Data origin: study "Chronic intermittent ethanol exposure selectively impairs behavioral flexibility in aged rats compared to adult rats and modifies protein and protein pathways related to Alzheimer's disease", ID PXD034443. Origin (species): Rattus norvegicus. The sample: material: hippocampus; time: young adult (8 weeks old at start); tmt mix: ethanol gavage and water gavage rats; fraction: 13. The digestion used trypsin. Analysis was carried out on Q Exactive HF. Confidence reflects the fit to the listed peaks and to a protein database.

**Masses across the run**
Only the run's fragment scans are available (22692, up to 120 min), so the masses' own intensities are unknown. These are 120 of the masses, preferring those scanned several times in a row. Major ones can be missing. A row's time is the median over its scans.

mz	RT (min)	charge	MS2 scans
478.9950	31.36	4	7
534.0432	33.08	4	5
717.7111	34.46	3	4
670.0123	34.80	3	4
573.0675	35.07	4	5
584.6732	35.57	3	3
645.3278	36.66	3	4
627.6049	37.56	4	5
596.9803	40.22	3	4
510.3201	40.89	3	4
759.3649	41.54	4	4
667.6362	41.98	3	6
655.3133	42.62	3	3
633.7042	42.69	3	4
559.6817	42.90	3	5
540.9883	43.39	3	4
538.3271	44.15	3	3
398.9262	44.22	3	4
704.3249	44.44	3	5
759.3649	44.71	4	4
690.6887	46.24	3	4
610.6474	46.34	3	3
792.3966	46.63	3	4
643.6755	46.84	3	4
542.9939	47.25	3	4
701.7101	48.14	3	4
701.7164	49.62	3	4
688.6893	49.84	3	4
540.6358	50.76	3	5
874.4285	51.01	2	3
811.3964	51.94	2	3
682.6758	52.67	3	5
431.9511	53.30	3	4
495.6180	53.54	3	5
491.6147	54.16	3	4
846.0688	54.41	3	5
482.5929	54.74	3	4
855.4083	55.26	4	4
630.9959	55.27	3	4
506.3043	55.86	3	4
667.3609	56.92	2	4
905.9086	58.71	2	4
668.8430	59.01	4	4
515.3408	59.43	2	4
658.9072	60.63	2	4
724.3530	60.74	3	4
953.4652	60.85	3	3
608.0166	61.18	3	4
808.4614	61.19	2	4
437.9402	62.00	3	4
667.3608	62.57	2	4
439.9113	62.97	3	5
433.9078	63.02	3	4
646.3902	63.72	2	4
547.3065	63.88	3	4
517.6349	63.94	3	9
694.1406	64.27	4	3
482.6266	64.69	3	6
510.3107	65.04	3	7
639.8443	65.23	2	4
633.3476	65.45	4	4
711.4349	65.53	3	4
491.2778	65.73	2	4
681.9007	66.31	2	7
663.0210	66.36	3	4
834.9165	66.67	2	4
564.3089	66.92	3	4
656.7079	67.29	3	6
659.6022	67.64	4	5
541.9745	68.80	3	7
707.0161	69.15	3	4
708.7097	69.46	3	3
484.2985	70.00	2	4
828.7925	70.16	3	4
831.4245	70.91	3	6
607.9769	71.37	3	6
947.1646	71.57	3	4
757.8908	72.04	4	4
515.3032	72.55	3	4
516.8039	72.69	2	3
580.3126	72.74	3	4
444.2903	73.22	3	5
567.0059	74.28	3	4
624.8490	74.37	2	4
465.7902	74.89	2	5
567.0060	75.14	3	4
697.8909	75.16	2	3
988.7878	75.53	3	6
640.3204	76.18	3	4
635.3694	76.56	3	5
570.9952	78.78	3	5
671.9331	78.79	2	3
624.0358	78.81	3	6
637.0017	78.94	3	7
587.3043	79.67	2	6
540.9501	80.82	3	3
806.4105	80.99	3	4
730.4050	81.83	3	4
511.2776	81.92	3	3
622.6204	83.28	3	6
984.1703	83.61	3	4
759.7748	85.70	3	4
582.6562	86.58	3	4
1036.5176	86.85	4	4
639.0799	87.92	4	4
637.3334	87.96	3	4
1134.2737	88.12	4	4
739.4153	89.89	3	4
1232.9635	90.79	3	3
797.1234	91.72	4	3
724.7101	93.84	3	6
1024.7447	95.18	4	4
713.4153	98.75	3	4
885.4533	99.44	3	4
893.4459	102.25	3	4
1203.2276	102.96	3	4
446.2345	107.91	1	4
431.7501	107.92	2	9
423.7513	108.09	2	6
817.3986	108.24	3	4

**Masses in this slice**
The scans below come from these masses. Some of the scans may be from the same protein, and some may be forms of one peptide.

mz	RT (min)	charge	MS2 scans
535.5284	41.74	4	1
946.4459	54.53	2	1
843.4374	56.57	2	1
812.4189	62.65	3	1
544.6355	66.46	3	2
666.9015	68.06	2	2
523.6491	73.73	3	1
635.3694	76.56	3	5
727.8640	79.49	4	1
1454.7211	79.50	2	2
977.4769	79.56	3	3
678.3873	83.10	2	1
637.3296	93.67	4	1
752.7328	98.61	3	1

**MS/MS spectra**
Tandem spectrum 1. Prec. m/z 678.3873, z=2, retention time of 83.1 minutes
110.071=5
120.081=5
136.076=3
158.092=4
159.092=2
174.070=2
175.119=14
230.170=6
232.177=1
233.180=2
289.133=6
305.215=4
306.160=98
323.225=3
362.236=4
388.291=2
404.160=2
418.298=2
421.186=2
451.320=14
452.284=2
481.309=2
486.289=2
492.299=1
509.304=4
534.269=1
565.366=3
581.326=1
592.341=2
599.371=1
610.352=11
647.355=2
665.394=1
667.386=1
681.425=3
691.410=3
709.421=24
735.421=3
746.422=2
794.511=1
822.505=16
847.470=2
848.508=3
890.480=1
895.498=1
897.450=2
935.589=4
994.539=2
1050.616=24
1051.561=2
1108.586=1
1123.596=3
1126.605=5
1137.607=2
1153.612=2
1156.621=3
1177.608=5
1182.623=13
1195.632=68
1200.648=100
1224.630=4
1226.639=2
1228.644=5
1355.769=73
Assignments: y(1)+ = 175.119, y(2)+ = 306.160, y(3)+ = 421.186, y(4)+ = 534.269, y(5)+ = 647.355, y(6)+ = 746.422, y(7)+ = 847.470, y(8)+ = 994.539, b(1)+ = 362.236, b(2)+ = 509.304, b(3)+ = 610.352, b(4)+ = 709.421, b(5)+ = 822.505, b(6)+ = 935.589, b(7)+ = 1050.616, y(1)-NH3+ = 158.092, y(2)-NH3+ = 289.133, y(3)-NH3+ = 404.160, b(3)-H2O+ = 592.341, b(4)-H2O+ = 691.410, a(2)+ = 481.309, a(4)+ = 681.425, a(5)+ = 794.511, prec+ = 1355.769, imm. F = 120.081, whole tag = 305.215
Shortlist:
1. [+304.2071]-GFTVIIDMR (99%)
Source protein: Kalirin (Kalrn, P97924)

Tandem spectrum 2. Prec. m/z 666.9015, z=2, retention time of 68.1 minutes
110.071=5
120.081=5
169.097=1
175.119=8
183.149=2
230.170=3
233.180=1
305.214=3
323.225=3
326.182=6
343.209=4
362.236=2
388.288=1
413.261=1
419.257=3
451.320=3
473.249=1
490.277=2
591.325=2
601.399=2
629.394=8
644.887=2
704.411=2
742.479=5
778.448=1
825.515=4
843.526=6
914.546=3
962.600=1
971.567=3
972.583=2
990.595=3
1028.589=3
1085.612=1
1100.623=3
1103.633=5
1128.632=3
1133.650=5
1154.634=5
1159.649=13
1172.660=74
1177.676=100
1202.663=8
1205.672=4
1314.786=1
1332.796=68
Assignments: y(1)+ = 175.119, y(3)+ = 343.209, y(4)+ = 490.277, y(5)+ = 591.325, y(6)+ = 704.411, y(8)+ = 914.546, y(9)+ = 971.567, b(1)+ = 362.236, b(2)+ = 419.257, b(4)+ = 629.394, b(5)+ = 742.479, b(6)+ = 843.526, b(7)+ = 990.595, y(3)-NH3+ = 326.182, y(4)-NH3+ = 473.249, b(6)-H2O+ = 825.515, b(7)-H2O+ = 972.583, a(4)+ = 601.399, a(7)+ = 962.600, prec+ = 1332.796, imm. F = 120.081, whole tag = 305.214
Shortlist:
1. [+304.2071]-GGPILTFPAR (99%)
Source protein: Kalirin (Kalrn, P97924) (or a close relative)

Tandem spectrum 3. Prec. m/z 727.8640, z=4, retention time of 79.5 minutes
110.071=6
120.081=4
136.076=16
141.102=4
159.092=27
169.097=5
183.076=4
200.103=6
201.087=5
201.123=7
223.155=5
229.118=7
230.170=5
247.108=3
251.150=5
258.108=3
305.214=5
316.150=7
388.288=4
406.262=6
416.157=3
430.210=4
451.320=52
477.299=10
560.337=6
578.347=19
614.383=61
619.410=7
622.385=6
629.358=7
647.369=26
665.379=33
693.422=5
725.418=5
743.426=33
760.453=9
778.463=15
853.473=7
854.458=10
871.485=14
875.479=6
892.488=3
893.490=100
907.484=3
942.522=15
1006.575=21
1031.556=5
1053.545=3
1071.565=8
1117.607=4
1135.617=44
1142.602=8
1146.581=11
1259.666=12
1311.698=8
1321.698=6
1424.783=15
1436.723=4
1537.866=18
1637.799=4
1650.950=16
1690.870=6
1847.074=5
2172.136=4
Assignments: y(1)+ = 451.320, y(2)+ = 614.383, y(3)+ = 743.426, y(4)+ = 871.485, y(5)+ = 942.522, y(6)+ = 1071.565, y(7)+ = 1142.602, b(1)+ = 406.262, b(2)+ = 477.299, b(3)+ = 578.347, b(4)+ = 665.379, b(5)+ = 778.463, b(6)+ = 893.490, b(7)+ = 1006.575, b(8)+ = 1135.617, b(9)+ = 1321.698, b(10)+ = 1436.723, b(12)+ = 1637.799, y(3)-H2O+ = 725.418, y(4)-H2O+ = 853.473, y(4)-NH3+ = 854.458, y(6)-H2O+ = 1053.545, b(3)-H2O+ = 560.337, b(4)-H2O+ = 647.369, b(5)-H2O+ = 760.453, b(6)-H2O+ = 875.479, b(8)-H2O+ = 1117.607, int. EA-H2O = 183.076, int. AQ = 200.103, int. EA = 201.087, int. SL = 201.123, int. LD = 229.118, int. QE = 258.108, int. SLD = 316.150, int. WDN = 416.157, imm. Y = 136.076, imm. W = 159.092, whole tag = 305.214
Shortlist:
1. [+304.2071]-TATSLDLEWDNSEAEAQEYK[+304.2071] (99%)
Source protein: Tenascin-R (Tnr, Q05546)

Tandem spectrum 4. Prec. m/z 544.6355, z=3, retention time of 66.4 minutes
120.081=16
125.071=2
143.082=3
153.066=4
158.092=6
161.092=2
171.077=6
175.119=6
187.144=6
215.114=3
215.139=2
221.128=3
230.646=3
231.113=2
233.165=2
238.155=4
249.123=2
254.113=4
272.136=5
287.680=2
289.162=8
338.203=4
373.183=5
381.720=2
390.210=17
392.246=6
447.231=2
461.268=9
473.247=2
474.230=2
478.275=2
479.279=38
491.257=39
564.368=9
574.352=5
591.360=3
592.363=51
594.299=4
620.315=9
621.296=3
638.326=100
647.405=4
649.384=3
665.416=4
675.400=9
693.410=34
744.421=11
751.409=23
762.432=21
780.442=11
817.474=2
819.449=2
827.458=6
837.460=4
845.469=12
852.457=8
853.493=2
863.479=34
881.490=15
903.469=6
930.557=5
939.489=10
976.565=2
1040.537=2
Assignments: y(1)+ = 175.119, y(3)+ = 289.162, y(4)+ = 390.210, y(5)+ = 491.257, y(6)+ = 638.326, y(7)+ = 751.409, y(8)+ = 852.457, y(9)+ = 939.489, y(10)+ = 1040.537, b(1)+ = 392.246, b(2)+ = 479.279, b(3)+ = 592.363, b(4)+ = 693.410, b(5)+ = 780.442, b(6)+ = 881.490, y(1)-NH3+ = 158.092, y(2)-NH3+ = 215.114, y(3)-NH3+ = 272.136, y(4)-NH3+ = 373.183, y(5)-H2O+ = 473.247, y(5)-NH3+ = 474.230, y(6)-H2O+ = 620.315, y(6)-NH3+ = 621.296, b(2)-H2O+ = 461.268, b(3)-H2O+ = 574.352, b(4)-H2O+ = 675.400, b(5)-H2O+ = 762.432, b(6)-H2O+ = 863.479, b(7)-H2O+ = 976.565, a(3)+ = 564.368, a(4)+ = 665.416, a(6)+ = 853.493, int. LT-CO = 187.144, int. LT = 215.139, int. FT-CO = 221.128, int. FT-H2O = 231.113, int. FT = 249.123, imm. F = 120.081
Shortlist:
1. [+304.2071]-SSLTSTIFTTGGR (99%)
Source protein: Tenascin-R (Tnr, Q05546)

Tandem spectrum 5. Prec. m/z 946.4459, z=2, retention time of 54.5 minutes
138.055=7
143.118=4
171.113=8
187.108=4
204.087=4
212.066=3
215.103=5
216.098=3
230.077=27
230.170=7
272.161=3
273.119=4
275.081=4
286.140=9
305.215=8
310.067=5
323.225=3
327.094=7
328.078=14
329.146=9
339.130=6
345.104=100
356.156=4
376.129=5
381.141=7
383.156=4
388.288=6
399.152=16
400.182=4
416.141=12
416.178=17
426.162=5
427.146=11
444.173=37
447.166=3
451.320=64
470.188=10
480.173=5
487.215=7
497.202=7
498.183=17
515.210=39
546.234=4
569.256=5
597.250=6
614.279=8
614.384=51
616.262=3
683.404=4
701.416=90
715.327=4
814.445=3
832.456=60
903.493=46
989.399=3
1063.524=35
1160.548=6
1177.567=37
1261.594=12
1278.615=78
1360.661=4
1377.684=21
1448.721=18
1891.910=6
Assignments: y(1)+ = 451.320, y(2)+ = 614.384, y(3)+ = 701.416, y(4)+ = 832.456, y(5)+ = 903.493, y(6)+ = 1063.524, y(7)+ = 1177.567, y(8)+ = 1278.615, y(9)+ = 1377.684, y(10)+ = 1448.721, b(2)+ = 230.077, b(3)+ = 345.104, b(4)+ = 444.173, b(5)+ = 515.210, b(6)+ = 614.279, b(7)+ = 715.327, b(9)+ = 989.399, y(3)-H2O+ = 683.404, y(4)-H2O+ = 814.445, y(7)-NH3+ = 1160.548, y(8)-NH3+ = 1261.594, y(9)-NH3+ = 1360.661, b(2)-H2O+ = 212.066, b(3)-H2O+ = 327.094, b(3)-NH3+ = 328.078, b(4)-H2O+ = 426.162, b(4)-NH3+ = 427.146, b(5)-H2O+ = 497.202, b(5)-NH3+ = 498.183, b(6)-NH3+ = 597.250, a(4)+ = 416.178, a(5)+ = 487.215, int. VA-CO = 143.118, int. VA = 171.113, int. DV-CO = 187.108, int. DV = 215.103, int. TN = 216.098, int. AVT = 272.161, int. NC[+57.0215] = 275.081, int. DVA = 286.140, int. NDV = 329.146, int. TNC[+57.0215] = 376.129, int. NDVA = 400.182, int. TNC[+57.0215]A = 447.166, whole tag = 305.215
Shortlist:
1. DNDVAVTNC[+57.0215]AMSYK[+304.2071] (99%)
Source protein: Tenascin-R (Tnr, Q05546)

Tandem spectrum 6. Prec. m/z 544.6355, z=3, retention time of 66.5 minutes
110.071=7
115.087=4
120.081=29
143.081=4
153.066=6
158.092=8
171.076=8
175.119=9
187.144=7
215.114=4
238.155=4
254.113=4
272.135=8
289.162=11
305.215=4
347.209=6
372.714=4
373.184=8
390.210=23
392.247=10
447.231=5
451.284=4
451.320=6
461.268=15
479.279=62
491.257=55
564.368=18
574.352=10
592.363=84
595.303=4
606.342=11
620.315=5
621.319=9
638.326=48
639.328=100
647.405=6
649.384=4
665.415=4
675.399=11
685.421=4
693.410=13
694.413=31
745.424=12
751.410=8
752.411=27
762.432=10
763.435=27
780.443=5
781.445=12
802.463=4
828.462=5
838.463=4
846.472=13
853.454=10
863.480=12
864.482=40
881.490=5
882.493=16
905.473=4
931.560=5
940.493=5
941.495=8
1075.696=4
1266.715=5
Same precursor as scan 4 and at about the same time. The peaks in common include scan 4's b(5)+, b(6)+, y(1)+, y(3)+, y(4)+, y(5)+, y(6)+ and y(7)+.
Assignments: y(1)+ = 175.119, y(3)+ = 289.162, y(4)+ = 390.210, y(5)+ = 491.257, y(6)+ = 638.326, y(7)+ = 751.410, b(1)+ = 392.247, b(2)+ = 479.279, b(3)+ = 592.363, b(4)+ = 693.410, b(5)+ = 780.443, b(6)+ = 881.490, y(1)-NH3+ = 158.092, y(2)-NH3+ = 215.114, y(3)-NH3+ = 272.135, y(4)-NH3+ = 373.184, y(6)-H2O+ = 620.315, b(2)-H2O+ = 461.268, b(3)-H2O+ = 574.352, b(4)-H2O+ = 675.399, b(5)-H2O+ = 762.432, b(6)-H2O+ = 863.480, a(2)+ = 451.284, a(3)+ = 564.368, a(4)+ = 665.415, imm. F = 120.081, whole tag = 305.215
Shortlist:
1. [+304.2071]-SSLTSTIFTTGGR (99%)
Source protein: Tenascin-R (Tnr, Q05546)

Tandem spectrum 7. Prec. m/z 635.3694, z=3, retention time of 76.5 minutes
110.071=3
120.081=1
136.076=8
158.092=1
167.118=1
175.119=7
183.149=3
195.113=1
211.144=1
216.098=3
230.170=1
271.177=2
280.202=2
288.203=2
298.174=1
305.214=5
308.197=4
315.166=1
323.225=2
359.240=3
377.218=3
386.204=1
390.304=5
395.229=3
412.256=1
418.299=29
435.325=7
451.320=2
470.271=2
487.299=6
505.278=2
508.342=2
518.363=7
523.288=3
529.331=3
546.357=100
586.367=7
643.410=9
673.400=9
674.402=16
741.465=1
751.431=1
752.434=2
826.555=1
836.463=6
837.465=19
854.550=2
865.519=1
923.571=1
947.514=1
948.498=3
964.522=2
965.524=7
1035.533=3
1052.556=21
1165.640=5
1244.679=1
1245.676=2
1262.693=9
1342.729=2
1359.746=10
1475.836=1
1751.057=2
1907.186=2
Assignments: y(1)+ = 175.119, y(2)+ = 288.203, y(3)+ = 359.240, y(4)+ = 487.299, y(5)+ = 586.367, y(6)+ = 673.400, y(7)+ = 836.463, y(8)+ = 964.522, b(1)+ = 418.299, b(2)+ = 546.357, b(3)+ = 643.410, y(1)-NH3+ = 158.092, y(2)-NH3+ = 271.177, y(4)-NH3+ = 470.271, b(2)-NH3+ = 529.331, a(1)+ = 390.304, a(2)+ = 518.363, int. PP-CO = 167.118, int. PL-CO = 183.149, int. PP = 195.113, int. PL = 211.144, int. SQ = 216.098, int. PLS = 298.174, int. PPL = 308.197, int. SVQ = 315.166, int. SVQA = 386.204, int. PPLS = 395.229, int. VQAL = 412.256, int. PPLSQ = 523.288, imm. Y = 136.076, whole tag = 305.214
Shortlist:
1. [+304.2071]-LQPPLSQYSVQALR (99%)
Source protein: Tenascin-R (Tnr, Q05546)

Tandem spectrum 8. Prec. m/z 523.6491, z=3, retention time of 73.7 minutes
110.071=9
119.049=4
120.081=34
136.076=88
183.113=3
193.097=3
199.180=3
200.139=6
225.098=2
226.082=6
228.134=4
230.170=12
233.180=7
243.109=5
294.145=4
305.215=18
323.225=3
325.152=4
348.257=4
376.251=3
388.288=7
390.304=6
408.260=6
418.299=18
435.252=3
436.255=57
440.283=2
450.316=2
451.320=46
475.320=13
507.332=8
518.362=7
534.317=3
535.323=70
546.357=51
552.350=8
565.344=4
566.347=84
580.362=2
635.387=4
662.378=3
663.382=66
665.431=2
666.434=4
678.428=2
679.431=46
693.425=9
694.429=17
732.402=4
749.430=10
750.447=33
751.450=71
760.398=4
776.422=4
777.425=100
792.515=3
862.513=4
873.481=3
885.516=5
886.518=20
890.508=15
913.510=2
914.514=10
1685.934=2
Assignments: y(1)+ = 451.320, y(2)+ = 566.347, y(3)+ = 679.431, y(4)+ = 792.515, b(1)+ = 436.255, b(2)+ = 535.323, b(3)+ = 663.382, b(4)+ = 777.425, b(5)+ = 890.508, b(4)-NH3+ = 760.398, b(5)-NH3+ = 873.481, a(1)+ = 408.260, a(2)+ = 507.332, a(3)+ = 635.387, a(4)+ = 749.430, a(5)+ = 862.513, int. VQ-CO = 200.139, int. VQ = 228.134, int. QN = 243.109, whole tag = 305.215
Shortlist:
1. [+304.2071]-MVQNLLDK[+304.2071] (99%)
Source protein: Sacsin (Sacs, D4A1D3)

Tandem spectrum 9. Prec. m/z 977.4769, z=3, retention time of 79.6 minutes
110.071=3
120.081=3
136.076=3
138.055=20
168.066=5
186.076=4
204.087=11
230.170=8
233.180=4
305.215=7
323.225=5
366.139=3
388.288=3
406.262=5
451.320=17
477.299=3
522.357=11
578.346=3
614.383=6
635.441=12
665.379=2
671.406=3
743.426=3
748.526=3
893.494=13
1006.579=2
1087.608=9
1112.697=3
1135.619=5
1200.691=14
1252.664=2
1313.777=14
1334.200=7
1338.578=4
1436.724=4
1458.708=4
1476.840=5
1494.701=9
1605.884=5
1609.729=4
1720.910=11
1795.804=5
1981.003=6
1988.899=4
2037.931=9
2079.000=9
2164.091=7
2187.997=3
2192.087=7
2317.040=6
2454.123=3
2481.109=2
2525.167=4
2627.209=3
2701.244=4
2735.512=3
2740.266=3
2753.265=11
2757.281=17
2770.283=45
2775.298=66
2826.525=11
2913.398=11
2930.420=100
Relative to scan 3, this peptide measures about 21.98 Da heavier. Recurring here: scan 3's b(4)+, b(6)+, b(7)+, b(8)+, b(10)+, y(1)+, y(2)+ and y(3)+.
Assignments: y(1)+ = 451.320, y(2)+ = 614.383, y(3)+ = 743.426, y(10)+ = 1494.701, y(11)+ = 1609.729, y(12)+ = 1795.804, y(14)+ = 2037.931, y(18)+ = 2454.123, y(19)+ = 2525.167, b(1)+ = 406.262, b(2)+ = 477.299, b(3)+ = 578.346, b(4)+ = 665.379, b(6)+ = 893.494, b(7)+ = 1006.579, b(8)+ = 1135.619, b(10)+ = 1436.724, b(15)+ = 1988.899, b(17)+ = 2187.997, b(18)+ = 2317.040, prec+ = 2930.420, imm. Y = 136.076, whole tag = 305.215
Shortlist:
1. [+304.2071]-TATSLDLEWDNSEAEAQEYK[+304.2071] + a sodium ion in place of a proton (+21.982 Da) (site open) (90%)
Source protein: Tenascin-R (Tnr, Q05546)

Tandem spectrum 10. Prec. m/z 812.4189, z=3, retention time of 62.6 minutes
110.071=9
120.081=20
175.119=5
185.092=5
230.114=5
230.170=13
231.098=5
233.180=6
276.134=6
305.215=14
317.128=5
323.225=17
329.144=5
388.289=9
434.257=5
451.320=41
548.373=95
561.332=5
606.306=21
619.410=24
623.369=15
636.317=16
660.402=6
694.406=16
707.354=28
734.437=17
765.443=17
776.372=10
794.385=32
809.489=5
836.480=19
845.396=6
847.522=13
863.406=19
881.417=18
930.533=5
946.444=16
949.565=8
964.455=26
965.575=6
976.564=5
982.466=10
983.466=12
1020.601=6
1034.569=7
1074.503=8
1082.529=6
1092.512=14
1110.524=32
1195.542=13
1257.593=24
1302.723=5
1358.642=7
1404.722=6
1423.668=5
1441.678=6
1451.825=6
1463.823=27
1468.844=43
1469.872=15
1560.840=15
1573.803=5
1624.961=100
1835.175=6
Assignments: y(1)+ = 451.320, y(2)+ = 548.373, y(3)+ = 619.410, y(4)+ = 734.437, y(5)+ = 847.522, y(6)+ = 976.564, b(1)+ = 434.257, b(3)+ = 636.317, b(4)+ = 707.354, b(5)+ = 794.385, b(6)+ = 881.417, b(7)+ = 982.466, b(8)+ = 1110.524, b(9)+ = 1257.593, b(10)+ = 1358.642, b(5)-H2O+ = 776.372, b(6)-H2O+ = 863.406, b(7)-H2O+ = 964.455, b(8)-H2O+ = 1092.512, b(11)-H2O+ = 1441.678, a(8)+ = 1082.529, int. TQ = 230.114, int. TE = 231.098, int. QF = 276.134, imm. F = 120.081, whole tag = 305.215, b(7)+ isotope = 983.466
Shortlist:
1. [+304.2071]-ESDASSTQFTTEIDAPK[+304.2071] (99%)
Source protein: Tenascin-R (Tnr, Q05546)

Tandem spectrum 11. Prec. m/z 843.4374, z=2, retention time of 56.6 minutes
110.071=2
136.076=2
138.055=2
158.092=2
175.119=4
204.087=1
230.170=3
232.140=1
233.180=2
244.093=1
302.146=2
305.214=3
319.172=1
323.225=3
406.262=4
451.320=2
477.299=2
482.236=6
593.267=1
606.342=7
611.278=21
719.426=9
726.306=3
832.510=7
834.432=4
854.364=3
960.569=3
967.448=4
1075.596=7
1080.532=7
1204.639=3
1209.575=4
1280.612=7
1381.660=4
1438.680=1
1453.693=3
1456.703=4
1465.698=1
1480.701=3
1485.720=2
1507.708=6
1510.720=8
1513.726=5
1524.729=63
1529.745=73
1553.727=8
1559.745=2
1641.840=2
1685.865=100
Assignments: y(1)+ = 175.119, y(2)+ = 232.140, y(3)+ = 319.172, y(4)+ = 482.236, y(5)+ = 611.278, y(6)+ = 726.306, y(7)+ = 854.364, y(8)+ = 967.448, y(9)+ = 1080.532, y(10)+ = 1209.575, y(11)+ = 1280.612, b(1)+ = 406.262, b(2)+ = 477.299, b(3)+ = 606.342, b(4)+ = 719.426, b(5)+ = 832.510, b(6)+ = 960.569, b(7)+ = 1075.596, b(8)+ = 1204.639, y(1)-NH3+ = 158.092, y(3)-NH3+ = 302.146, y(5)-H2O+ = 593.267, prec-H2O++ = 834.432, prec+ = 1685.865, imm. Y = 136.076, whole tag = 305.214
Shortlist:
1. [+304.2071]-TAELLQDEYSGR (99%)
Source protein: Misato mitochondrial distribution and morphology regulator 1 (Msto1, A0A8I6AIT8)

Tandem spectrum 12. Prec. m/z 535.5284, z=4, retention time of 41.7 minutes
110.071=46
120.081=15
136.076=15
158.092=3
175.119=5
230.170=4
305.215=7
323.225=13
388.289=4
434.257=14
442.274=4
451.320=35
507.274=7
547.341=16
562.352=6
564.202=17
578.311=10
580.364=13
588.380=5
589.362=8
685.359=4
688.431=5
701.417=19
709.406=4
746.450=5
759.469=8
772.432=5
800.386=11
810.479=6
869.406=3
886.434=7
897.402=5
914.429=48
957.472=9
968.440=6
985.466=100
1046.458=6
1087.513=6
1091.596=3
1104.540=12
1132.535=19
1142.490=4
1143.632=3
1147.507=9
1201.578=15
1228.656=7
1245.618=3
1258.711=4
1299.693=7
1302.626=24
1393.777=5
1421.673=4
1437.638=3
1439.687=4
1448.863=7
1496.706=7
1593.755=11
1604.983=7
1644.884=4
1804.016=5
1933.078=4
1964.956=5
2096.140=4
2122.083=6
Assignments: y(1)+ = 451.320, y(2)+ = 580.364, y(3)+ = 709.406, b(1)+ = 442.274, b(3)+ = 685.359, b(4)+ = 800.386, b(5)+ = 914.429, b(6)+ = 985.466, b(7)+ = 1132.535, b(8)+ = 1245.618, y(2)-H2O+ = 562.352, b(5)-NH3+ = 897.402, b(6)-NH3+ = 968.440, a(5)+ = 886.434, a(6)+ = 957.472, a(7)+ = 1104.540, imm. H = 110.071, imm. F = 120.081, whole tag = 305.215
Shortlist:
1. [+304.2071]-HENDNAFLANEEK[+304.2071] (99%)
Source protein: Sacsin (Sacs, D4A1D3)

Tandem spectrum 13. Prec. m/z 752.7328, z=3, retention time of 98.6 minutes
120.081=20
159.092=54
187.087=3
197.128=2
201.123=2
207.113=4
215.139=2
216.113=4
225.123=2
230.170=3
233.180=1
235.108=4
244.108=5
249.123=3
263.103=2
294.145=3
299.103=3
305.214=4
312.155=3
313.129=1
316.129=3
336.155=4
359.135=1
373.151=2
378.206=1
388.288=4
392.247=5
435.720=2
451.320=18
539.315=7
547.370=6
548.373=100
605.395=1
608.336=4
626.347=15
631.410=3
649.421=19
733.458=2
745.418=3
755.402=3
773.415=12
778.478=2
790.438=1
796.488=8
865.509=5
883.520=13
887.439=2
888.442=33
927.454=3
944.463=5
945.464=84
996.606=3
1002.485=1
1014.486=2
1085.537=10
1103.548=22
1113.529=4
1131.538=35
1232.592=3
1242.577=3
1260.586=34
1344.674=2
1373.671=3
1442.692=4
Assignments: y(1)+ = 451.320, y(2)+ = 548.373, y(3)+ = 649.421, y(4)+ = 796.488, y(5)+ = 883.520, y(6)+ = 996.606, b(1)+ = 392.247, b(2)+ = 539.315, b(3)+ = 626.347, b(4)+ = 773.415, b(5)+ = 888.442, b(6)+ = 945.464, b(7)+ = 1131.538, b(8)+ = 1260.586, b(9)+ = 1373.671, y(3)-H2O+ = 631.410, y(4)-H2O+ = 778.478, y(5)-H2O+ = 865.509, b(3)-H2O+ = 608.336, b(4)-H2O+ = 755.402, b(6)-H2O+ = 927.454, b(7)-H2O+ = 1113.529, b(8)-H2O+ = 1242.577, b(10)-H2O+ = 1442.692, a(4)+ = 745.418, a(7)+ = 1103.548, a(8)+ = 1232.592, int. IS = 201.123, int. FS-CO = 207.113, int. GW-CO = 216.113, int. FS = 235.108, int. GW = 244.108, int. FT = 249.123, int. FD = 263.103, int. WE = 316.129, int. SFT = 336.155, int. DGW = 359.135, int. GWE = 373.151, imm. F = 120.081, imm. W = 159.092, whole tag = 305.214
Shortlist:
1. [+304.2071]-SFSFDGWEISFTPK[+304.2071] (99%)
Source protein: Tenascin-R (Tnr, Q05546)

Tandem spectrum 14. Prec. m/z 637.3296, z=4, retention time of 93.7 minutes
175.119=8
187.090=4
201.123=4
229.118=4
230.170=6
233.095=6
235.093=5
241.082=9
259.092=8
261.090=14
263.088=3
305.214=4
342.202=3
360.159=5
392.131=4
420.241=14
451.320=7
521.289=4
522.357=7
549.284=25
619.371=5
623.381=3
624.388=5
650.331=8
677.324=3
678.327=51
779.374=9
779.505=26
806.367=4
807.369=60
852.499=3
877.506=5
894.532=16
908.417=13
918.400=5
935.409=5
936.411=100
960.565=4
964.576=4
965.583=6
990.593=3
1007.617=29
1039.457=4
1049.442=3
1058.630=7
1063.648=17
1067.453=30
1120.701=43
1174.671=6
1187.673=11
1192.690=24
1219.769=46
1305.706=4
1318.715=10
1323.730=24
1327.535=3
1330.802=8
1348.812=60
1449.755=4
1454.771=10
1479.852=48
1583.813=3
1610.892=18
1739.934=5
Assignments: y(1)+ = 175.119, y(4)+ = 779.505, y(5)+ = 894.532, y(6)+ = 1007.617, y(7)+ = 1120.701, y(8)+ = 1219.769, y(9)+ = 1348.812, y(10)+ = 1479.852, y(11)+ = 1610.892, y(12)+ = 1739.934, b(1)+ = 420.241, b(2)+ = 549.284, b(3)+ = 678.327, b(4)+ = 807.369, b(5)+ = 936.411, b(6)+ = 1067.453, b(8)+ = 1327.535, y(5)-NH3+ = 877.506, y(6)-NH3+ = 990.593, y(9)-H2O+ = 1330.802, b(5)-H2O+ = 918.400, b(6)-H2O+ = 1049.442, a(2)+ = 521.289, a(3)+ = 650.331, a(4)+ = 779.374, a(5)+ = 908.417, a(6)+ = 1039.457, int. EV-CO = 201.123, int. EV = 229.118, int. EM-CO = 233.095, int. MM-CO = 235.093, int. EE-H2O = 241.082, int. EE = 259.092, int. EM = 261.090, int. MM = 263.088, int. EVL = 342.202, int. MEV = 360.159, int. EMM = 392.131, whole tag = 305.214
Shortlist:
1. [+304.2071]-DEEEEMMEVLLDATK[+304.2071]R (99%)
Source protein: Tenascin-R (Tnr, Q05546)

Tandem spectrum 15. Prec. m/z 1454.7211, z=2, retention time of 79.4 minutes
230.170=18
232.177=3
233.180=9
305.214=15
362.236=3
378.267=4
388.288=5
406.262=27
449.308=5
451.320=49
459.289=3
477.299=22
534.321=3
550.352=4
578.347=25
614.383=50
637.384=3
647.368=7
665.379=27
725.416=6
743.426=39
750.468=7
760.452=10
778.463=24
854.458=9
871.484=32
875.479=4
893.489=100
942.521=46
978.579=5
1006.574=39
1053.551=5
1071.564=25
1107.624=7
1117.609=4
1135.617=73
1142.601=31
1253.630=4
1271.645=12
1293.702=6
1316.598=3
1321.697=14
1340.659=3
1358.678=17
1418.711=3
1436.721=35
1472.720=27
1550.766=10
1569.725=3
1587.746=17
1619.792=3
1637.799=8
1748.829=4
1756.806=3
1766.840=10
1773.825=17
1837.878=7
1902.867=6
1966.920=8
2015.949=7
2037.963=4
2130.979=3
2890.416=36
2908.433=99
The same neutral mass as scan 3, at another charge and at about the same time. Recurring here: that scan's b(12)+, y(1)+, y(2)+, y(3)+, y(4)+, y(5)+, y(6)+ and y(7)+.
Assignments: y(1)+ = 451.320, y(2)+ = 614.383, y(3)+ = 743.426, y(4)+ = 871.484, y(5)+ = 942.521, y(6)+ = 1071.564, y(7)+ = 1142.601, y(8)+ = 1271.645, y(9)+ = 1358.678, y(10)+ = 1472.720, y(11)+ = 1587.746, y(12)+ = 1773.825, y(13)+ = 1902.867, y(14)+ = 2015.949, y(15)+ = 2130.979, b(1)+ = 406.262, b(2)+ = 477.299, b(3)+ = 578.347, b(4)+ = 665.379, b(5)+ = 778.463, b(6)+ = 893.489, b(7)+ = 1006.574, b(8)+ = 1135.617, b(9)+ = 1321.697, b(10)+ = 1436.721, b(11)+ = 1550.766, b(12)+ = 1637.799, b(13)+ = 1766.840, b(14)+ = 1837.878, b(15)+ = 1966.920, b(16)+ = 2037.963, y(3)-H2O+ = 725.416, y(4)-NH3+ = 854.458, y(6)-H2O+ = 1053.551, y(8)-H2O+ = 1253.630, y(9)-H2O+ = 1340.659, y(11)-H2O+ = 1569.725, y(12)-NH3+ = 1756.806, b(2)-H2O+ = 459.289, b(4)-H2O+ = 647.368, b(5)-H2O+ = 760.452, b(6)-H2O+ = 875.479, b(8)-H2O+ = 1117.609, b(10)-H2O+ = 1418.711, b(12)-H2O+ = 1619.792, b(13)-H2O+ = 1748.829, a(1)+ = 378.267, a(2)+ = 449.308, a(3)+ = 550.352, a(4)+ = 637.384, a(5)+ = 750.468, a(7)+ = 978.579, a(8)+ = 1107.624, a(9)+ = 1293.702, prec+ = 2908.433, whole tag = 305.214
Shortlist:
1. [+304.2071]-TATSLDLEWDNSEAEAQEYK[+304.2071] (99%)
Source protein: Tenascin-R (Tnr, Q05546)

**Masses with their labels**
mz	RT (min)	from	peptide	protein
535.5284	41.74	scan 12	[+304.2071]-HENDNAFLANEEK[+304.2071]	Sacs
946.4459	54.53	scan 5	DNDVAVTNC[+57.0215]AMSYK[+304.2071]	Tnr
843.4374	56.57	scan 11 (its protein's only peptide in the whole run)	[+304.2071]-TAELLQDEYSGR	Msto1 (rests on one peptide)
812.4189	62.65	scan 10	[+304.2071]-ESDASSTQFTTEIDAPK[+304.2071]	Tnr
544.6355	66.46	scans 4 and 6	[+304.2071]-SSLTSTIFTTGGR	Tnr
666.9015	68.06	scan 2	[+304.2071]-GGPILTFPAR	Kalrn (or a close relative)
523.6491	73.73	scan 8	[+304.2071]-MVQNLLDK[+304.2071]	Sacs
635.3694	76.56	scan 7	[+304.2071]-LQPPLSQYSVQALR	Tnr
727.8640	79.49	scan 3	[+304.2071]-TATSLDLEWDNSEAEAQEYK[+304.2071]	Tnr
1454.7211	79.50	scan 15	[+304.2071]-TATSLDLEWDNSEAEAQEYK[+304.2071]	Tnr
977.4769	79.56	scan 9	[+304.2071]-TATSLDLEWDNSEAEAQEYK[+304.2071] plus a sodium ion in place of a proton (+21.982 Da), site not determined	Tnr
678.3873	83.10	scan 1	[+304.2071]-GFTVIIDMR	Kalrn
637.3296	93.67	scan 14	[+304.2071]-DEEEEMMEVLLDATK[+304.2071]R	Tnr
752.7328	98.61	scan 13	[+304.2071]-SFSFDGWEISFTPK[+304.2071]	Tnr

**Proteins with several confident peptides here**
- Scans 1 and 2: 2 peptides of Kalirin (Kalrn, P97924). These scans cover residues 36-45 and 75-83 of its 2959 residues. 1 of the peptides could also come from a close relative.
- Scans 3, 4, 5, 6, 7, 9, 10, 13, 14 and 15: 7 peptides of Tenascin-R (Tnr, Q05546). These scans cover residues 438-451, 551-564, 581-597, 605-624, 811-826, 1116-1128 and 1280-1293 of its 1356 residues.
- Scans 8 and 12: 2 peptides of Sacsin (Sacs, D4A1D3). These scans cover residues 2732-2739 and 4031-4043 of its 4590 residues.